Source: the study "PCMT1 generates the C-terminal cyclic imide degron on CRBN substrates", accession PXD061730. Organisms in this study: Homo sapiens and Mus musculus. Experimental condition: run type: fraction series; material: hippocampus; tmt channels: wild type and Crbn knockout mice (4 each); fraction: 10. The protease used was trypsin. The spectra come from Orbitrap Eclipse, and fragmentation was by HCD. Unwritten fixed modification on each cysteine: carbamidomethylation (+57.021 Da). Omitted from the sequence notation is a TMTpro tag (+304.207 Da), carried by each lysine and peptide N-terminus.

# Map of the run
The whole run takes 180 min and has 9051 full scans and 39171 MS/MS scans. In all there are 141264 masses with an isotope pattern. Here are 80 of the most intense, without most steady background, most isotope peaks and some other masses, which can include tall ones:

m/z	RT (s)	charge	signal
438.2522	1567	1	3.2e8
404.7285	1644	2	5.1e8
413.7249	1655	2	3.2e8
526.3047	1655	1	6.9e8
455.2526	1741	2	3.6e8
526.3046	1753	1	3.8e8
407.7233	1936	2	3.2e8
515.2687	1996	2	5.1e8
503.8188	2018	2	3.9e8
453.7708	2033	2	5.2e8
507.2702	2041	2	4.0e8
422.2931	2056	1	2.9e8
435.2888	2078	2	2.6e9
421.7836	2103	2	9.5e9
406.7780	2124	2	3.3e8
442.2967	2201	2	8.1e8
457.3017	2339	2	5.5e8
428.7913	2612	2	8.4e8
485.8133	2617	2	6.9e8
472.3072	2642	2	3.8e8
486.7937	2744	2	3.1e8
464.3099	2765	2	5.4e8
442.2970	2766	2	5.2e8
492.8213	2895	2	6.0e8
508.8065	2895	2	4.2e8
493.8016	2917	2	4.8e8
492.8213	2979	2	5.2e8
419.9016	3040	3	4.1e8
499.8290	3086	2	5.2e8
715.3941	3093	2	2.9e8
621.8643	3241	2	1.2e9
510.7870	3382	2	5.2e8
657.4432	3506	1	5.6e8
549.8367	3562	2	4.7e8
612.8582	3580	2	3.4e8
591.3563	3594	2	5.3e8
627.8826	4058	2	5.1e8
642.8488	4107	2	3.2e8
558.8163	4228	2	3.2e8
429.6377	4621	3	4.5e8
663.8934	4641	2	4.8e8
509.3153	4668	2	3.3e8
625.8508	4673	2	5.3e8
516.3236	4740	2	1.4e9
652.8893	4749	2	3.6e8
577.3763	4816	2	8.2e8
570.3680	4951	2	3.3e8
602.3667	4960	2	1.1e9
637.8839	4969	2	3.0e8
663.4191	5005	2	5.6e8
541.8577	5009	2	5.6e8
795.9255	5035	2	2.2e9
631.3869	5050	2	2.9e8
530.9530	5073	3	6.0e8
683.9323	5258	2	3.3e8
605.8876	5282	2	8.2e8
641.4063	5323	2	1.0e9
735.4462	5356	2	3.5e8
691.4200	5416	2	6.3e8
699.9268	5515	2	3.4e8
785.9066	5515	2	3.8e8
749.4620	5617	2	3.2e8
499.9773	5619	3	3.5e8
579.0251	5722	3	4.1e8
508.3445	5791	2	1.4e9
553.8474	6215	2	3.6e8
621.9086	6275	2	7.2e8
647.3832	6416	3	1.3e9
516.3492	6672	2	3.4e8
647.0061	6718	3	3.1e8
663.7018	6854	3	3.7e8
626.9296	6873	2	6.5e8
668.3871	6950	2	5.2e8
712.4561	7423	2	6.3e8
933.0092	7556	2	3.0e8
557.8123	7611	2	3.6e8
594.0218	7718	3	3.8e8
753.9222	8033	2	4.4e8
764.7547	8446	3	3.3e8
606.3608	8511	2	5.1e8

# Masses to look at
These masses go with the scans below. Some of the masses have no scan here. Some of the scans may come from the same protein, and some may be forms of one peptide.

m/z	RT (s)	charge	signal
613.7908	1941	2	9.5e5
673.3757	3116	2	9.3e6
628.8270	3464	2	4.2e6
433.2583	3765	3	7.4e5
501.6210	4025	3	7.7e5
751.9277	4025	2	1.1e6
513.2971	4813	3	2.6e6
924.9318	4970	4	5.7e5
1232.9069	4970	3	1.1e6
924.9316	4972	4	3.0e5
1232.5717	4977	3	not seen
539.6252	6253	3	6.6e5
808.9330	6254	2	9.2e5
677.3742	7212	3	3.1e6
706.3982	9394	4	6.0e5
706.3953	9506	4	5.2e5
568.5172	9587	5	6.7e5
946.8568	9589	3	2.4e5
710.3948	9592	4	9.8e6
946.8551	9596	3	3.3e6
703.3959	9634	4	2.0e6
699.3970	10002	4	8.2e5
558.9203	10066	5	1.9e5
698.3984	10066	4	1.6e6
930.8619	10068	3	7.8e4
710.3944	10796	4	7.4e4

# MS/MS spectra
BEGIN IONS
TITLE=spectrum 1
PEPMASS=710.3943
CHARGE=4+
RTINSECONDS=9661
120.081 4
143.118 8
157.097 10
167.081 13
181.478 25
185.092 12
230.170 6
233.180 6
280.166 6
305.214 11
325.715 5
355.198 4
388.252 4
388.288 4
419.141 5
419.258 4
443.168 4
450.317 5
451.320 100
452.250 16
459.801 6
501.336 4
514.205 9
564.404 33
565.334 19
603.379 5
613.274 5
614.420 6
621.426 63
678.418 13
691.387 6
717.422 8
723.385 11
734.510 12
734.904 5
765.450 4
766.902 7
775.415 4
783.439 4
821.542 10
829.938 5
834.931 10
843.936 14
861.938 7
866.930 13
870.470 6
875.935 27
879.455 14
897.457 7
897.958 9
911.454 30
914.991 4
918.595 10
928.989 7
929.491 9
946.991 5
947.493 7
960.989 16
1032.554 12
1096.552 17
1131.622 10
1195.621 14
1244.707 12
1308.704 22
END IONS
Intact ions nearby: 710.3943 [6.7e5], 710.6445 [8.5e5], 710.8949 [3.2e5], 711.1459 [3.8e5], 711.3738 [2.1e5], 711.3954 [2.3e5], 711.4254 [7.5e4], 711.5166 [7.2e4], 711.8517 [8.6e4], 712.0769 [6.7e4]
Likeliest peptide: M(ox)LISSEDVLHSW(diox)AVPSLGLK
Match probability: 90%
Protein: Cytochrome c oxidase subunit 2 (Mtco2, P00405)
Fragment assignments:
  157.097 PS-CO internal
  167.081 PS-H2O internal
  185.092 PS internal
  305.214 cleaved tag
  355.198 AVPS internal
  419.141 SSED internal
  443.168 HSW(diox) internal
  451.320 y1
  452.250 b1
  459.801 y6^2+
  501.336 b2-CH4SO
  514.205 HSW(diox)A internal
  564.404 y2
  565.334 b2
  614.420 b3-CH4SO
  621.426 y3
  678.418 b3
  723.385 b10^2+
  734.510 y4
  765.450 b4
  766.902 b11^2+
  821.542 y5
  866.930 b12-H2O^2+
  875.935 b12^2+
  911.454 b13^2+
  918.595 y6
  960.989 b14^2+
  1032.554 b7-CH4SO
  1096.552 b7
  1131.622 b8-CH4SO
  1195.621 b8
  1244.707 b9-CH4SO
  1308.704 b9

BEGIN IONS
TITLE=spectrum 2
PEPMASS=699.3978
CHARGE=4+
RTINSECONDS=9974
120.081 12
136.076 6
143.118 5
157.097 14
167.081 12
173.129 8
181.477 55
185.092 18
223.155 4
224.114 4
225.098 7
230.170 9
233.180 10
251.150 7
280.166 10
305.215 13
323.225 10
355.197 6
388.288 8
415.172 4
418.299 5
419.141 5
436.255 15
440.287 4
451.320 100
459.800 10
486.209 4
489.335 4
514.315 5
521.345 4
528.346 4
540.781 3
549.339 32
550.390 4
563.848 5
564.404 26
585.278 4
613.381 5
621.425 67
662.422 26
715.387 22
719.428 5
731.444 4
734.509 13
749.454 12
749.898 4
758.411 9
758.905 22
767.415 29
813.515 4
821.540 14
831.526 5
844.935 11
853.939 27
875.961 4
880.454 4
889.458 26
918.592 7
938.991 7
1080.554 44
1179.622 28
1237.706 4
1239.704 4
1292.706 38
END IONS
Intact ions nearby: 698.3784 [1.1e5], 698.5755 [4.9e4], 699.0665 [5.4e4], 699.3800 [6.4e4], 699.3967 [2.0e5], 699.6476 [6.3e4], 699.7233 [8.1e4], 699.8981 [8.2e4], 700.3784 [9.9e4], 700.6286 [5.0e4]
Compared with scan 1, this peptide measures about 43.99 Da lighter. Shared peaks include scan 1's y1, y2, y3, y4, y5, y6 and y6^2+. Moved by the same mass, divided by the ion's charge: that scan's b12^2+ to 853.939, b13^2+ to 889.458, b14^2+ to 938.991.
Likeliest peptide: MLISSEDVLHSW(kyn)AVPSLGLK
Match probability: 90%
Protein: Cytochrome c oxidase subunit 2 (Mtco2, P00405)
Fragment assignments:
  157.097 PS-CO internal
  167.081 PS-H2O internal
  185.092 PS internal
  223.155 LH-CO internal
  225.098 HS internal
  251.150 LH internal
  305.215 cleaved tag
  355.197 AVPS internal
  415.172 HSW(kyn) internal
  419.141 SSED internal
  436.255 b1
  451.320 y1
  459.800 y6^2+
  486.209 HSW(kyn)A internal
  521.345 a2
  549.339 b2
  564.404 y2
  621.425 y3
  662.422 b3
  715.387 b10^2+
  731.444 b4-H2O
  734.509 y4
  749.454 b4
  749.898 b11-H2O^2+
  758.905 b11^2+
  821.540 y5
  844.935 b12-H2O^2+
  853.939 b12^2+
  880.454 b13-H2O^2+
  889.458 b13^2+
  918.592 y6
  938.991 b14^2+
  1080.554 b7
  1179.622 b8
  1292.706 b9

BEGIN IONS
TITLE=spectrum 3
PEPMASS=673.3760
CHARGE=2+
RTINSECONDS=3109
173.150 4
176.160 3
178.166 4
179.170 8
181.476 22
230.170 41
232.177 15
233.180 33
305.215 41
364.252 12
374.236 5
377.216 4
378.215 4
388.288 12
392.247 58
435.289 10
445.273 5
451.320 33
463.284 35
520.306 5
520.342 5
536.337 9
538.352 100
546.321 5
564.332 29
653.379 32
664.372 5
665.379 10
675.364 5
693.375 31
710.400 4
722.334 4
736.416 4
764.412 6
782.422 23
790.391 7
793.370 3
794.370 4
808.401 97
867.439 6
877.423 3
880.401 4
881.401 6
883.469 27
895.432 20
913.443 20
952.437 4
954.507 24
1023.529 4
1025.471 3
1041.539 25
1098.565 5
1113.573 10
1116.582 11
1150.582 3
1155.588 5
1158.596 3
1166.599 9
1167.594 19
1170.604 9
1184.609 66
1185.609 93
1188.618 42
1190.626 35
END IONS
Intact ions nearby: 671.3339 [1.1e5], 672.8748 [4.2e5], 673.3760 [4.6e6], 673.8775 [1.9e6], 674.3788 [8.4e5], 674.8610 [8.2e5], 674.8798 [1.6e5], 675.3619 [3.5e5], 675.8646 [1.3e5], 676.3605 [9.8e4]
Likeliest peptide: SATEDSK
Match probability: 75%
Competing matches: none of these, 25%
Fragment assignments:
  305.215 cleaved tag
  364.252 a1
  392.247 b1
  435.289 a2
  445.273 b2-H2O
  451.320 y1
  463.284 b2
  520.342 y2-H2O
  536.337 a3
  538.352 y2
  546.321 b3-H2O
  564.332 b3
  653.379 y3
  664.372 prec-H2O^2+
  665.379 a4
  675.364 b4-H2O
  693.375 b4
  764.412 y4-H2O
  782.422 y4
  790.391 b5-H2O
  808.401 b5
  867.439 a6
  877.423 b6-H2O
  883.469 y5
  895.432 b6
  954.507 y6

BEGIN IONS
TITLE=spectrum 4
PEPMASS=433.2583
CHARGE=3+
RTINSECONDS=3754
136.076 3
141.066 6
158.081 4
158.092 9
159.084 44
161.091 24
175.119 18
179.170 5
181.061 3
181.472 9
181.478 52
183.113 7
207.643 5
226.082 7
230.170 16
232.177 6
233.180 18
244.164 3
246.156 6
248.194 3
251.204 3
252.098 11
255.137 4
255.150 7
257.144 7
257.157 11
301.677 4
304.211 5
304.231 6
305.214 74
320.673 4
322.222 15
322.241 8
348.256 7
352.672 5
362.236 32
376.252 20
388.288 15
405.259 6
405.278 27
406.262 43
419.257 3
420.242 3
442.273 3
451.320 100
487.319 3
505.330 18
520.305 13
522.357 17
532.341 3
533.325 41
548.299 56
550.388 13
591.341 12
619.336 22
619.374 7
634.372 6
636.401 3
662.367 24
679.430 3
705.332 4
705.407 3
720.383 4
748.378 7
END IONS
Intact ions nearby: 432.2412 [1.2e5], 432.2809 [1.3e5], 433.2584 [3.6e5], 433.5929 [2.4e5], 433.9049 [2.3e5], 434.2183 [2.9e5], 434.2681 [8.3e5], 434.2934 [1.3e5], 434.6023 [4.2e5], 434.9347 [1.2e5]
Likeliest peptide: SGP(ox)GEVK
Match probability: 25%
Competing matches: none of these, 75%
Protein: Synaptotagmin-7 (Syt7, A0A498WGM0) (or a close relative), if the peptide is right
Fragment assignments:
  246.156 y4^3+
  305.214 cleaved tag
  451.320 y1
  550.388 y2
  591.341 a4
  619.336 b4
  679.430 y3
  720.383 a5
  748.378 b5

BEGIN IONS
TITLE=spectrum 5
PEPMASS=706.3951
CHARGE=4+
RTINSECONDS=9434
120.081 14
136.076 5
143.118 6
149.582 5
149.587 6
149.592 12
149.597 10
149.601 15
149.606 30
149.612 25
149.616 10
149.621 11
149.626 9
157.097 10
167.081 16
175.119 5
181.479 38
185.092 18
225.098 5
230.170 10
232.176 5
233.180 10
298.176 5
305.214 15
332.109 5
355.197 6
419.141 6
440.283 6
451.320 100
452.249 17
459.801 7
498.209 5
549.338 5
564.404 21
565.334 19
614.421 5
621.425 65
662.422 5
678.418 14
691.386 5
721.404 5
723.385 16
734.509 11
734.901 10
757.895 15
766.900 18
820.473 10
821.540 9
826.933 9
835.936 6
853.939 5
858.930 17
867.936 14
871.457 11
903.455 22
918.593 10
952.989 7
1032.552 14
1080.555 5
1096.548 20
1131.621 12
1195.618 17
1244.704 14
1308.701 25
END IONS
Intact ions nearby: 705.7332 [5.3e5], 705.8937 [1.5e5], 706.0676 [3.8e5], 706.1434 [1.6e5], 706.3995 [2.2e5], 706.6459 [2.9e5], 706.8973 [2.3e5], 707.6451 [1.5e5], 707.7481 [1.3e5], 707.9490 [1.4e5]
Relative to scan 1, this peptide measures about 16.00 Da lighter. Recurring here: scan 1's b11^2+, y1, y2, y3, y4, y5, y6 and y6^2+. Moved by the same mass, divided by the ion's charge: scan 1's b12^2+ to 867.936, b13^2+ to 903.455, b14^2+ to 952.989.
Likeliest peptide: M(ox)LISSEDVLHSW(ox)AVPSLGLK
Match probability: 90%
Protein: Cytochrome c oxidase subunit 2 (Mtco2, P00405)
Fragment assignments:
  157.097 PS-CO internal
  167.081 PS-H2O internal
  185.092 PS internal
  225.098 HS internal
  298.176 PSL internal
  305.214 cleaved tag
  332.109 SED internal
  355.197 AVPS internal
  419.141 SSED internal
  451.320 y1
  452.249 b1
  459.801 y6^2+
  498.209 HSW(ox)A internal
  564.404 y2
  565.334 b2
  614.421 b3-CH4SO
  621.425 y3
  678.418 b3
  723.385 b10^2+
  734.509 y4
  757.895 b11-H2O^2+
  766.900 b11^2+
  821.540 y5
  858.930 b12-H2O^2+
  867.936 b12^2+
  903.455 b13^2+
  918.593 y6
  952.989 b14^2+
  1032.552 b7-CH4SO
  1096.548 b7
  1131.621 b8-CH4SO
  1195.618 b8
  1244.704 b9-CH4SO
  1308.701 b9

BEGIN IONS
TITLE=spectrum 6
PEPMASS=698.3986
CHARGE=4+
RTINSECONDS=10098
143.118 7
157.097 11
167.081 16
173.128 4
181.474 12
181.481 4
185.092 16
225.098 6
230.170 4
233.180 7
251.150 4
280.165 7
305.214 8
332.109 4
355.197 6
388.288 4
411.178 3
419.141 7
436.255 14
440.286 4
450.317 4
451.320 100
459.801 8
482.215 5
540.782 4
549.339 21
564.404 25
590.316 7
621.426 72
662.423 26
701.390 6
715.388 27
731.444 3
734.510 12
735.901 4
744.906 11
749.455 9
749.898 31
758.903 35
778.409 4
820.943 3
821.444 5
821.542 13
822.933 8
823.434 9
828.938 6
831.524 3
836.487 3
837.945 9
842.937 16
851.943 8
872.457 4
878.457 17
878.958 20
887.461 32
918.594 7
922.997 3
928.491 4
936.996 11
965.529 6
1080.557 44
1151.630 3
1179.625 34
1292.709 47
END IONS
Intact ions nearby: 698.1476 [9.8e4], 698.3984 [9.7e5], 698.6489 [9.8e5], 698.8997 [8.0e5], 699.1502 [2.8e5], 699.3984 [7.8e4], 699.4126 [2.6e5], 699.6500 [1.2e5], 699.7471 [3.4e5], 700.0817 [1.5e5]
Against scan 2, this peptide measures about 4.00 Da lighter. Shared peaks include that scan's b11^2+, y1, y2, y3, y4, y5, y6 and y6^2+. Shifted by that mass, divided by the ion's charge: scan 2's b12^2+ to 851.943, b13^2+ to 887.461, b14^2+ to 936.996.
Likeliest peptide: MLISSEDVLHSWAVPSLGLK
Match probability: 99%
Protein: Cytochrome c oxidase subunit 2 (Mtco2, P00405)
Fragment assignments:
  157.097 PS-CO internal
  167.081 PS-H2O internal
  185.092 PS internal
  225.098 HS internal
  251.150 LH internal
  305.214 cleaved tag
  332.109 SED internal
  355.197 AVPS internal
  411.178 HSW internal
  419.141 SSED internal
  436.255 b1
  451.320 y1
  459.801 y6^2+
  482.215 HSWA internal
  549.339 b2
  564.404 y2
  621.426 y3
  662.423 b3
  715.388 b10^2+
  731.444 b4-H2O
  734.510 y4
  749.455 b4
  749.898 b11-H2O^2+
  758.903 b11^2+
  821.542 y5
  836.487 b5
  842.937 b12-H2O^2+
  851.943 b12^2+
  878.457 b13-H2O^2+
  878.958 b13-H2O^2+ M+1
  887.461 b13^2+
  918.594 y6
  936.996 b14^2+
  965.529 b6
  1080.557 b7
  1151.630 a8
  1179.625 b8
  1292.709 b9

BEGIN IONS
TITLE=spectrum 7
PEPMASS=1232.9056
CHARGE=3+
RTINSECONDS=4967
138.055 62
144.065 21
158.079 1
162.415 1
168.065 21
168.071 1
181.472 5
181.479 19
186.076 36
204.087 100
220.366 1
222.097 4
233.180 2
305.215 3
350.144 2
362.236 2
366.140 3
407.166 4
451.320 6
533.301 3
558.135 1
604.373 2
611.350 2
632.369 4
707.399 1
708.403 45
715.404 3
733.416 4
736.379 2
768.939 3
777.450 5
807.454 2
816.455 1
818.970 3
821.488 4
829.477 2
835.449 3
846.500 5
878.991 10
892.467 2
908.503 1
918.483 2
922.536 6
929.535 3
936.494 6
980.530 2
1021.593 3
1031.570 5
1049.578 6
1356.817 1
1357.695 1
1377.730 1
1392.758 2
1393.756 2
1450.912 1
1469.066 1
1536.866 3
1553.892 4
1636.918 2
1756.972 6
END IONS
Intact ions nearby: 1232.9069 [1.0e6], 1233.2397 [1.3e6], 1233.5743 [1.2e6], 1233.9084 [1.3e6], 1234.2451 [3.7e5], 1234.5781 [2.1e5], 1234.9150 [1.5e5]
Likeliest peptide: GGNVTLPCK, glycosylated (about 2143 Da of glycan, composition uncertain)
Match probability: 90%
Protein: Hyaluronan and proteoglycan link protein 1 (Hapln1, Q9QUP5)
Fragment assignments:
  138.055 HexNAc fragment
  144.065 HexNAc fragment
  168.065 HexNAc-2H2O
  186.076 HexNAc-H2O
  204.087 HexNAc
  305.215 cleaved tag
  362.236 b1
  366.140 HexHexNAc
  451.320 y1
  533.301 b3
  604.373 a4
  611.350 y2
  632.369 b4
  708.403 y3
  715.404 b5-H2O
  733.416 b5
  777.450 Y0^2+
  821.488 y4
  829.477 b6-NH3
  846.500 b6
  878.991 Y1^2+
  922.536 y5
  980.530 Y2^2+
  1553.892 Y0
  1756.972 Y1

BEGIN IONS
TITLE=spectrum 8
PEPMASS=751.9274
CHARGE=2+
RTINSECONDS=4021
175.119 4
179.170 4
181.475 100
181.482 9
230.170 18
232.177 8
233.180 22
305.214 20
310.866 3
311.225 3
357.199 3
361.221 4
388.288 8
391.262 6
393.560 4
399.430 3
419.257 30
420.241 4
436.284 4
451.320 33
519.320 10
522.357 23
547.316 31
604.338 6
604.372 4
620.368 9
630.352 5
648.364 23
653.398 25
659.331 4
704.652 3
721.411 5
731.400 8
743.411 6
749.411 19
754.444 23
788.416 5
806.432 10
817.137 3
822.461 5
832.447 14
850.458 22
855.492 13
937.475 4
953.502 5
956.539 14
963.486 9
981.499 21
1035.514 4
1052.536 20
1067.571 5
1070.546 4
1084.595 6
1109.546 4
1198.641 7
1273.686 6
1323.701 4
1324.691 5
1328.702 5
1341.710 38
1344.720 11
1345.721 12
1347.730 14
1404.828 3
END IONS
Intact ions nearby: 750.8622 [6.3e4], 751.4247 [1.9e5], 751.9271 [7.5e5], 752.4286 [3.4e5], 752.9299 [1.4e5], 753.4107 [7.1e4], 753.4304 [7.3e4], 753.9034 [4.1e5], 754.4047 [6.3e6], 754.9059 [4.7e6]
Likeliest peptide: NQTTTMAK
Match probability: 99%
Protein: Nuclear pore complex protein Nup54 (Nup54, Q8BTS4)
Fragment assignments:
  305.214 cleaved tag
  391.262 a1
  419.257 b1
  451.320 y1
  519.320 a2
  522.357 y2
  547.316 b2
  620.368 a3
  630.352 b3-H2O
  648.364 b3
  653.398 y3
  721.411 a4
  731.400 b4-H2O
  743.411 prec-NH3^2+
  749.411 b4
  754.444 y4
  822.461 a5
  832.447 b5-H2O
  850.458 b5
  855.492 y5
  953.502 a6
  956.539 y6
  963.486 b6-H2O
  981.499 b6
  1035.514 b7-NH3
  1052.536 b7
  1067.571 y7-NH3
  1084.595 y7

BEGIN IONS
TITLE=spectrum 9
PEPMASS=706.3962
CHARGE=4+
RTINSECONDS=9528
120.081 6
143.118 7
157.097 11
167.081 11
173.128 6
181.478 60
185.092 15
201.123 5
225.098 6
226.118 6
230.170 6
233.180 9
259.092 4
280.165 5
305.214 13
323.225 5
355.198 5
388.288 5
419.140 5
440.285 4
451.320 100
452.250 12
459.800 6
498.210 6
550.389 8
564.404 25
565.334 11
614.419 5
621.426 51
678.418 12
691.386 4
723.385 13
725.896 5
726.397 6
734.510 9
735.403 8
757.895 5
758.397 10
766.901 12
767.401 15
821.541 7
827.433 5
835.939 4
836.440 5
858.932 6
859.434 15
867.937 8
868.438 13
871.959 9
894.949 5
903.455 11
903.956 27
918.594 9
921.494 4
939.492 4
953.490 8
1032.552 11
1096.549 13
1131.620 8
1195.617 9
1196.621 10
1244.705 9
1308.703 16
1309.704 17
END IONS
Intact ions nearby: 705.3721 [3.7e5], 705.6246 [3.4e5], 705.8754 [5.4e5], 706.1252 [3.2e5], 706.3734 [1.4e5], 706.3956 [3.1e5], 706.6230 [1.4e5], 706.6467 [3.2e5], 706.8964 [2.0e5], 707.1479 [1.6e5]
The same precursor as scan 5, but 2 min later. The peaks in common include that scan's b13^2+, y1, y2, y3, y4, y5, y6 and y6^2+.
Likeliest peptide: M(ox)LISSEDVLHSW(ox)AVPSLGLK
Match probability: 90%
Protein: Cytochrome c oxidase subunit 2 (Mtco2, P00405)
Fragment assignments:
  157.097 PS-CO internal
  167.081 PS-H2O internal
  173.128 IS-CO internal
  185.092 PS internal
  201.123 IS internal
  225.098 HS internal
  305.214 cleaved tag
  355.198 AVPS internal
  419.140 SSED internal
  451.320 y1
  452.250 b1
  459.800 y6^2+
  498.210 HSW(ox)A internal
  564.404 y2
  565.334 b2
  614.419 b3-CH4SO
  621.426 y3
  678.418 b3
  723.385 b10^2+
  734.510 y4
  757.895 b11-H2O^2+
  766.901 b11^2+
  767.401 b11^2+ M+1
  821.541 y5
  858.932 b12-H2O^2+
  867.937 b12^2+
  868.438 b12^2+ M+1
  903.455 b13^2+
  918.594 y6
  1032.552 b7-CH4SO
  1096.549 b7
  1131.620 b8-CH4SO
  1195.617 b8
  1196.621 b8 M+1
  1244.705 b9-CH4SO
  1308.703 b9
  1309.704 b9 M+1

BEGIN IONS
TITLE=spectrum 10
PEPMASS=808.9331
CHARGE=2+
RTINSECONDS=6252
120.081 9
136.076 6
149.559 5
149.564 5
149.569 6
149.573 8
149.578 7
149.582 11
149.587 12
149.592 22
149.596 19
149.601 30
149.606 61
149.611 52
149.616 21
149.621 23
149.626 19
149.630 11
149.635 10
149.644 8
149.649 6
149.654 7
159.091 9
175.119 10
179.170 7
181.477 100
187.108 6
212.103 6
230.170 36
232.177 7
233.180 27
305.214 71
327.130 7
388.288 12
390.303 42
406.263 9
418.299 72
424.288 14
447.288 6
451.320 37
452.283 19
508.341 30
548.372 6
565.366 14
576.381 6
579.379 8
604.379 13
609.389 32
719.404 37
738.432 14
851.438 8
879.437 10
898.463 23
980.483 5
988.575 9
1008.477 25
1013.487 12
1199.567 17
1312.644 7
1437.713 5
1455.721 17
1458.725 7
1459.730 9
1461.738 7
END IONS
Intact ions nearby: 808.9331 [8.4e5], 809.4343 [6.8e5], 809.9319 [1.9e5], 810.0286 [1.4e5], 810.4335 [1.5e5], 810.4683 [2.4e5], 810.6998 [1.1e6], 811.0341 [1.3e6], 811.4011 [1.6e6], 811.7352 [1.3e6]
Likeliest peptide: LWDCETGK
Match probability: 99%
Protein: Eukaryotic translation initiation factor 3 subunit I (Eif3i, Q9QZD9)
Fragment assignments:
  159.091 imm(W)
  305.214 cleaved tag
  390.303 a1
  418.299 b1
  451.320 y1
  508.341 y2
  576.381 a2
  604.379 b2
  609.389 y3
  719.404 b3
  738.432 y4
  851.438 a4
  879.437 b4
  898.463 y5
  980.483 a5
  1008.477 b5
  1013.487 y6
  1199.567 y7

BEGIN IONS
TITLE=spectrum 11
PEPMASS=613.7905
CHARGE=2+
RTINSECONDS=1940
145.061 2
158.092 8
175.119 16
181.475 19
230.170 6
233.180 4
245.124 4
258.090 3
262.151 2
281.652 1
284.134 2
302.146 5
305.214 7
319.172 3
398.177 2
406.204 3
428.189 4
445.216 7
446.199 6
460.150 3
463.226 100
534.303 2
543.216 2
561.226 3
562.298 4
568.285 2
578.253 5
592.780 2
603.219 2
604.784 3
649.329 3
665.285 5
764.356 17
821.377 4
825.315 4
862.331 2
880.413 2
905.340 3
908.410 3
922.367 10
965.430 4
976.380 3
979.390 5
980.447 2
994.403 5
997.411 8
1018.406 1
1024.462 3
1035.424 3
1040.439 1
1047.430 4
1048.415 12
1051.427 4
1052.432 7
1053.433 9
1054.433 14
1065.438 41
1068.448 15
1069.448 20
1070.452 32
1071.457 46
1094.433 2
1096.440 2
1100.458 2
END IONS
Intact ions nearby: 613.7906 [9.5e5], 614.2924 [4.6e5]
Likeliest peptide: PCSDGSGSR
Match probability: 99%
Protein: Synaptotagmin-7 (Syt7, A0A498WGM0)
Fragment assignments:
  158.092 y1-NH3
  175.119 y1
  245.124 y2-NH3
  262.151 y2
  302.146 y3-NH3
  305.214 cleaved tag
  319.172 y3
  406.204 y4
  445.216 y5-H2O
  446.199 y5-NH3
  463.226 y5
  534.303 a2
  561.226 y6-NH3
  562.298 b2
  578.253 y6
  604.784 prec-H2O^2+
  649.329 b3
  665.285 y7
  764.356 b4
  821.377 b5
  825.315 y8
  880.413 a6
  908.410 b6
  965.430 b7

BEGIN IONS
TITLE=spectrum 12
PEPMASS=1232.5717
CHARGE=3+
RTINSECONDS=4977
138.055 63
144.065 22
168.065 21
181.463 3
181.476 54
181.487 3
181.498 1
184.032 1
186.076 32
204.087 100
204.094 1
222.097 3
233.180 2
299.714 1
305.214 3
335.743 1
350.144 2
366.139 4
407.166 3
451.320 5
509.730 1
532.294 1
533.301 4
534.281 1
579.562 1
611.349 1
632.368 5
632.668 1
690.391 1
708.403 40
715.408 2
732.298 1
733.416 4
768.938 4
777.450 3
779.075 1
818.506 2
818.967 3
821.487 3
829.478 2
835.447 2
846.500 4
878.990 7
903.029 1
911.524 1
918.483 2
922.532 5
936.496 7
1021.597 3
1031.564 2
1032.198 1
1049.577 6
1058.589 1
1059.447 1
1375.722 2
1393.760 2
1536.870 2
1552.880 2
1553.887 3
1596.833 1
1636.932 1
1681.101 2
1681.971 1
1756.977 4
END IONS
Likeliest peptide: GGNVTLPCK, glycosylated (about 2142 Da of glycan, composition uncertain)
Match probability: 90%
Protein: Hyaluronan and proteoglycan link protein 1 (Hapln1, Q9QUP5)
Fragment assignments:
  138.055 HexNAc fragment
  144.065 HexNAc fragment
  168.065 HexNAc-2H2O
  186.076 HexNAc-H2O
  204.087 HexNAc
  305.214 cleaved tag
  366.139 HexHexNAc
  451.320 y1
  533.301 b3
  611.349 y2
  632.368 b4
  690.391 y3-H2O
  708.403 y3
  715.408 b5-H2O
  733.416 b5
  777.450 Y0^2+
  818.506 a6
  821.487 y4
  829.478 b6-NH3
  846.500 b6
  878.990 Y1^2+
  922.532 y5
  1021.597 y6
  1553.887 Y0
  1756.977 Y1

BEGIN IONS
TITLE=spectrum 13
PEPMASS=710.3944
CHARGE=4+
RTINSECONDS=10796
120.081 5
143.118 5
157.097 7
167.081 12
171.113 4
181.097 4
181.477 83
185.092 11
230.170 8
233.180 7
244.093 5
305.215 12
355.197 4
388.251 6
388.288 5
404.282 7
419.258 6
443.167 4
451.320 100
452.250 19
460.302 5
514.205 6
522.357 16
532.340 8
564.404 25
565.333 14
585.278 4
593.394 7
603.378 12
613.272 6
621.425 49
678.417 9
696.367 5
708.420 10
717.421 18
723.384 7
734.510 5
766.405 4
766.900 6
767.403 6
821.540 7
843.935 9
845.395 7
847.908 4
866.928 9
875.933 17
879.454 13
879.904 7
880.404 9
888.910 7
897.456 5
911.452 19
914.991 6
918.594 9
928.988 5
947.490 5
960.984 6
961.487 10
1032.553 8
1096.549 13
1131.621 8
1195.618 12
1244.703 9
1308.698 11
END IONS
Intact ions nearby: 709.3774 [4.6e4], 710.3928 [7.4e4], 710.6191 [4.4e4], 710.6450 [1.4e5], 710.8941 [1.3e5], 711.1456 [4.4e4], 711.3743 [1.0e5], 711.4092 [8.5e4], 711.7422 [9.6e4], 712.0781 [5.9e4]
Same precursor as scan 1, but 19 min later. Shared peaks include scan 1's b13^2+, b14^2+, y1, y2, y3, y4, y5 and y6.
Likeliest peptide: M(ox)LISSEDVLHSW(diox)AVPSLGLK
Match probability: 90%
Protein: Cytochrome c oxidase subunit 2 (Mtco2, P00405)
Fragment assignments:
  143.118 AV-CO internal
  157.097 PS-CO internal
  167.081 PS-H2O internal
  171.113 AV internal
  185.092 PS internal
  305.215 cleaved tag
  355.197 AVPS internal
  443.167 HSW(diox) internal
  451.320 y1
  452.250 b1
  514.205 HSW(diox)A internal
  564.404 y2
  565.333 b2
  621.425 y3
  678.417 b3
  723.384 b10^2+
  734.510 y4
  766.900 b11^2+
  767.403 b11^2+ M+1
  821.540 y5
  866.928 b12-H2O^2+
  875.933 b12^2+
  911.452 b13^2+
  918.594 y6
  960.984 b14^2+
  961.487 b14^2+ M+1
  1032.553 b7-CH4SO
  1096.549 b7
  1131.621 b8-CH4SO
  1195.618 b8
  1244.703 b9-CH4SO
  1308.698 b9

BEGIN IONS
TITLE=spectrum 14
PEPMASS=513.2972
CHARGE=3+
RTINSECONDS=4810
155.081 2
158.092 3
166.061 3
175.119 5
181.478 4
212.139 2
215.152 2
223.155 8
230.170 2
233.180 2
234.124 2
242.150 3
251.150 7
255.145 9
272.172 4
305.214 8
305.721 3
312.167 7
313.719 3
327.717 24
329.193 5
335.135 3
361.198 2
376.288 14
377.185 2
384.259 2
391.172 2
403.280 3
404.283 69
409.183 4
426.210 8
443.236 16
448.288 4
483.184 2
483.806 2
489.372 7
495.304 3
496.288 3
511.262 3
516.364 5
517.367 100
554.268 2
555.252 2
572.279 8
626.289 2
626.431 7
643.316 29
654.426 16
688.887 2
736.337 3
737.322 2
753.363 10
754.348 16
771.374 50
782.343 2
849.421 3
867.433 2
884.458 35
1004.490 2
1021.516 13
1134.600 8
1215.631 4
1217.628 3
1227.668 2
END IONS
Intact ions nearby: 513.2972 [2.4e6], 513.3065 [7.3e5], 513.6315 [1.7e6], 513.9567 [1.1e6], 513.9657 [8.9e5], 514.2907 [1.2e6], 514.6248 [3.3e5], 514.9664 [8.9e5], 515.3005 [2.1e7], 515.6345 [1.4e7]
Likeliest peptide: VIHIQAENGPR
Match probability: 99%
Protein: Hyaluronan and proteoglycan link protein 1 (Hapln1, Q9QUP5)
Fragment assignments:
  155.081 GP internal
  158.092 y1-NH3
  175.119 y1
  223.155 IH-CO internal
  242.150 IQ internal
  251.150 IH internal
  255.145 y2-NH3
  272.172 y2
  305.214 cleaved tag
  312.167 y3-NH3
  327.717 b3^2+
  329.193 y3
  376.288 a1
  377.185 y7-H2O^2+
  384.259 b4^2+
  404.283 b1
  426.210 y4-NH3
  443.236 y4
  448.288 b5^2+
  483.806 b6^2+
  489.372 a2
  511.262 y9^2+
  517.367 b2
  554.268 y5-H2O
  555.252 y5-NH3
  572.279 y5
  626.289 y6-NH3
  626.431 a3
  643.316 y6
  654.426 b3
  753.363 y7-H2O
  754.348 y7-NH3
  771.374 y7
  867.433 y8-NH3
  884.458 y8
  1004.490 y9-NH3
  1021.516 y9
  1134.600 y10

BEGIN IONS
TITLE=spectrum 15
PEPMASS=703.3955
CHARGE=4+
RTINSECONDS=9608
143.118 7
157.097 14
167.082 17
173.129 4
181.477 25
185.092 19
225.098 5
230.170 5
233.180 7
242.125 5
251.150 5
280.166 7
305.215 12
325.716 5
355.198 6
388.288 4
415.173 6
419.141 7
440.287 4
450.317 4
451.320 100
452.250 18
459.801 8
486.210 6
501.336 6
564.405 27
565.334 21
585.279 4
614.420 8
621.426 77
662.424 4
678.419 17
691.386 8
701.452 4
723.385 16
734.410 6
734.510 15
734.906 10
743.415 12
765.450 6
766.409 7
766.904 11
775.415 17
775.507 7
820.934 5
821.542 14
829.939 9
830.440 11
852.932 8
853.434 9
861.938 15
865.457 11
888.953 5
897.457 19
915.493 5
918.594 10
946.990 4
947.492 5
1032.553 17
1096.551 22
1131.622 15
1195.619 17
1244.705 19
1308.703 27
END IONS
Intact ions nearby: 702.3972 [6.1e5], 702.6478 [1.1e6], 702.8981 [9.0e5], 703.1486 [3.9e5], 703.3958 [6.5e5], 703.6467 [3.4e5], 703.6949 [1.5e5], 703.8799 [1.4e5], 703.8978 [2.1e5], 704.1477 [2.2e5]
Against scan 5, the neutral mass is about 12.00 Da lighter. Shared peaks include scan 5's b11^2+, y1, y2, y3, y4, y5, y6 and y6^2+. Moved by the same mass, divided by the ion's charge: that scan's b12^2+ to 861.938, b13^2+ to 897.457, b14^2+ to 946.990.
Likeliest peptide: M(ox)LISSEDVLHSW(kyn)AVPSLGLK
Match probability: 90%
Protein: Cytochrome c oxidase subunit 2 (Mtco2, P00405)
Fragment assignments:
  157.097 PS-CO internal
  167.082 PS-H2O internal
  185.092 PS internal
  225.098 HS internal
  251.150 LH internal
  305.215 cleaved tag
  355.198 AVPS internal
  415.173 HSW(kyn) internal
  419.141 SSED internal
  451.320 y1
  452.250 b1
  459.801 y6^2+
  486.210 HSW(kyn)A internal
  501.336 b2-CH4SO
  564.405 y2
  565.334 b2
  614.420 b3-CH4SO
  621.426 y3
  678.419 b3
  701.452 b4-CH4SO
  723.385 b10^2+
  734.510 y4
  765.450 b4
  766.904 b11^2+
  821.542 y5
  852.932 b12-H2O^2+
  853.434 b12-H2O^2+ M+1
  861.938 b12^2+
  897.457 b13^2+
  918.594 y6
  946.990 b14^2+
  947.492 b14^2+ M+1
  1032.553 b7-CH4SO
  1096.551 b7
  1131.622 b8-CH4SO
  1195.619 b8
  1244.705 b9-CH4SO
  1308.703 b9

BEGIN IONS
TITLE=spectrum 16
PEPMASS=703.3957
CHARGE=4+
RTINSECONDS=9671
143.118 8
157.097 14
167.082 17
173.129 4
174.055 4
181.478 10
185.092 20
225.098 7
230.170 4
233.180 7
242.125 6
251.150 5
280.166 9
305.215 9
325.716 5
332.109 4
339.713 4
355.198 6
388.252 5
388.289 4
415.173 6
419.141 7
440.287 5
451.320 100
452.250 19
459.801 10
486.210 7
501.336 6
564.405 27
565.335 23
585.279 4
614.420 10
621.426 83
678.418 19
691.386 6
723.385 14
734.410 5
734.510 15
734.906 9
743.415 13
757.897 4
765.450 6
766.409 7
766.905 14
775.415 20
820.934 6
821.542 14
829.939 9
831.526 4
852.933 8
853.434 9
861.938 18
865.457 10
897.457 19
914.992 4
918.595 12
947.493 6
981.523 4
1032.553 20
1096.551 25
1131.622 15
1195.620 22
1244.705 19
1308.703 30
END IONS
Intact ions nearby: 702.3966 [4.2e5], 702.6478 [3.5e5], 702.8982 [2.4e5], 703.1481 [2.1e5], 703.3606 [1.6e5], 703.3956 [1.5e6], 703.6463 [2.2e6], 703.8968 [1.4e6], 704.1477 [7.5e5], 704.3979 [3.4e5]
The same precursor as scan 15. Shared peaks include scan 15's b13^2+, y1, y2, y3, y4, y5, y6 and y6^2+.
Likeliest peptide: M(ox)LISSEDVLHSW(kyn)AVPSLGLK
Match probability: 90%
Protein: Cytochrome c oxidase subunit 2 (Mtco2, P00405)
Fragment assignments:
  157.097 PS-CO internal
  167.082 PS-H2O internal
  185.092 PS internal
  225.098 HS internal
  251.150 LH internal
  305.215 cleaved tag
  332.109 SED internal
  355.198 AVPS internal
  415.173 HSW(kyn) internal
  419.141 SSED internal
  451.320 y1
  452.250 b1
  459.801 y6^2+
  486.210 HSW(kyn)A internal
  501.336 b2-CH4SO
  564.405 y2
  565.335 b2
  614.420 b3-CH4SO
  621.426 y3
  678.418 b3
  723.385 b10^2+
  734.510 y4
  757.897 b11-H2O^2+
  765.450 b4
  766.905 b11^2+
  821.542 y5
  852.933 b12-H2O^2+
  853.434 b12-H2O^2+ M+1
  861.938 b12^2+
  897.457 b13^2+
  918.595 y6
  981.523 b6
  1032.553 b7-CH4SO
  1096.551 b7
  1131.622 b8-CH4SO
  1195.620 b8
  1244.705 b9-CH4SO
  1308.703 b9

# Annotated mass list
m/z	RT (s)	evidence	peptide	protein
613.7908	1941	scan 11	PCSDGSGSR	Syt7
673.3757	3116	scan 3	SATEDSK (uncertain)	-
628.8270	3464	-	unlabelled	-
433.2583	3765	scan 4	SGP(ox)GEVK (only a guess)	Syt7 (or a close relative), if the peptide is right
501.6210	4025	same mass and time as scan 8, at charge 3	NQTTTMAK	Nup54
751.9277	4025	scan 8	NQTTTMAK	Nup54
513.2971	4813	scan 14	VIHIQAENGPR	Hapln1
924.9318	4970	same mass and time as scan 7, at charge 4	GGNVTLPCK with an N-glycan of about 2143 Da, composition not settled	Hapln1
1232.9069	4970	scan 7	GGNVTLPCK with an N-glycan of about 2143 Da, composition not settled	Hapln1
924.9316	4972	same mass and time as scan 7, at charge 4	GGNVTLPCK with an N-glycan of about 2143 Da, composition not settled	Hapln1
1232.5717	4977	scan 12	GGNVTLPCK with an N-glycan of about 2142 Da, composition not settled	Hapln1
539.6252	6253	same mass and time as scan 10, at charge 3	LWDCETGK	Eif3i
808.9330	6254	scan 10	LWDCETGK	Eif3i
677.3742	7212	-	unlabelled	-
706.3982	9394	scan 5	M(ox)LISSEDVLHSW(ox)AVPSLGLK	Mtco2
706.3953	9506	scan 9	M(ox)LISSEDVLHSW(ox)AVPSLGLK	Mtco2
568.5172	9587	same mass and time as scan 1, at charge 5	M(ox)LISSEDVLHSW(diox)AVPSLGLK	Mtco2
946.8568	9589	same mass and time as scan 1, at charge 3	M(ox)LISSEDVLHSW(diox)AVPSLGLK	Mtco2
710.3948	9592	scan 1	M(ox)LISSEDVLHSW(diox)AVPSLGLK	Mtco2
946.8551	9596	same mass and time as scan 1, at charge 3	M(ox)LISSEDVLHSW(diox)AVPSLGLK	Mtco2
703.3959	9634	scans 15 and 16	M(ox)LISSEDVLHSW(kyn)AVPSLGLK	Mtco2
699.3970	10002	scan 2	MLISSEDVLHSW(kyn)AVPSLGLK	Mtco2
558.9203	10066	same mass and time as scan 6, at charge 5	MLISSEDVLHSWAVPSLGLK	Mtco2
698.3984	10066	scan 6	MLISSEDVLHSWAVPSLGLK	Mtco2
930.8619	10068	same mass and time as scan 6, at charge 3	MLISSEDVLHSWAVPSLGLK	Mtco2
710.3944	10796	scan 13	M(ox)LISSEDVLHSW(diox)AVPSLGLK	Mtco2

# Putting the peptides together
- Scans 7, 12 and 14: 2 peptides of Hyaluronan and proteoglycan link protein 1 (Hapln1, Q9QUP5). These scans cover residues 31-41 and 56-64 of its 356 residues.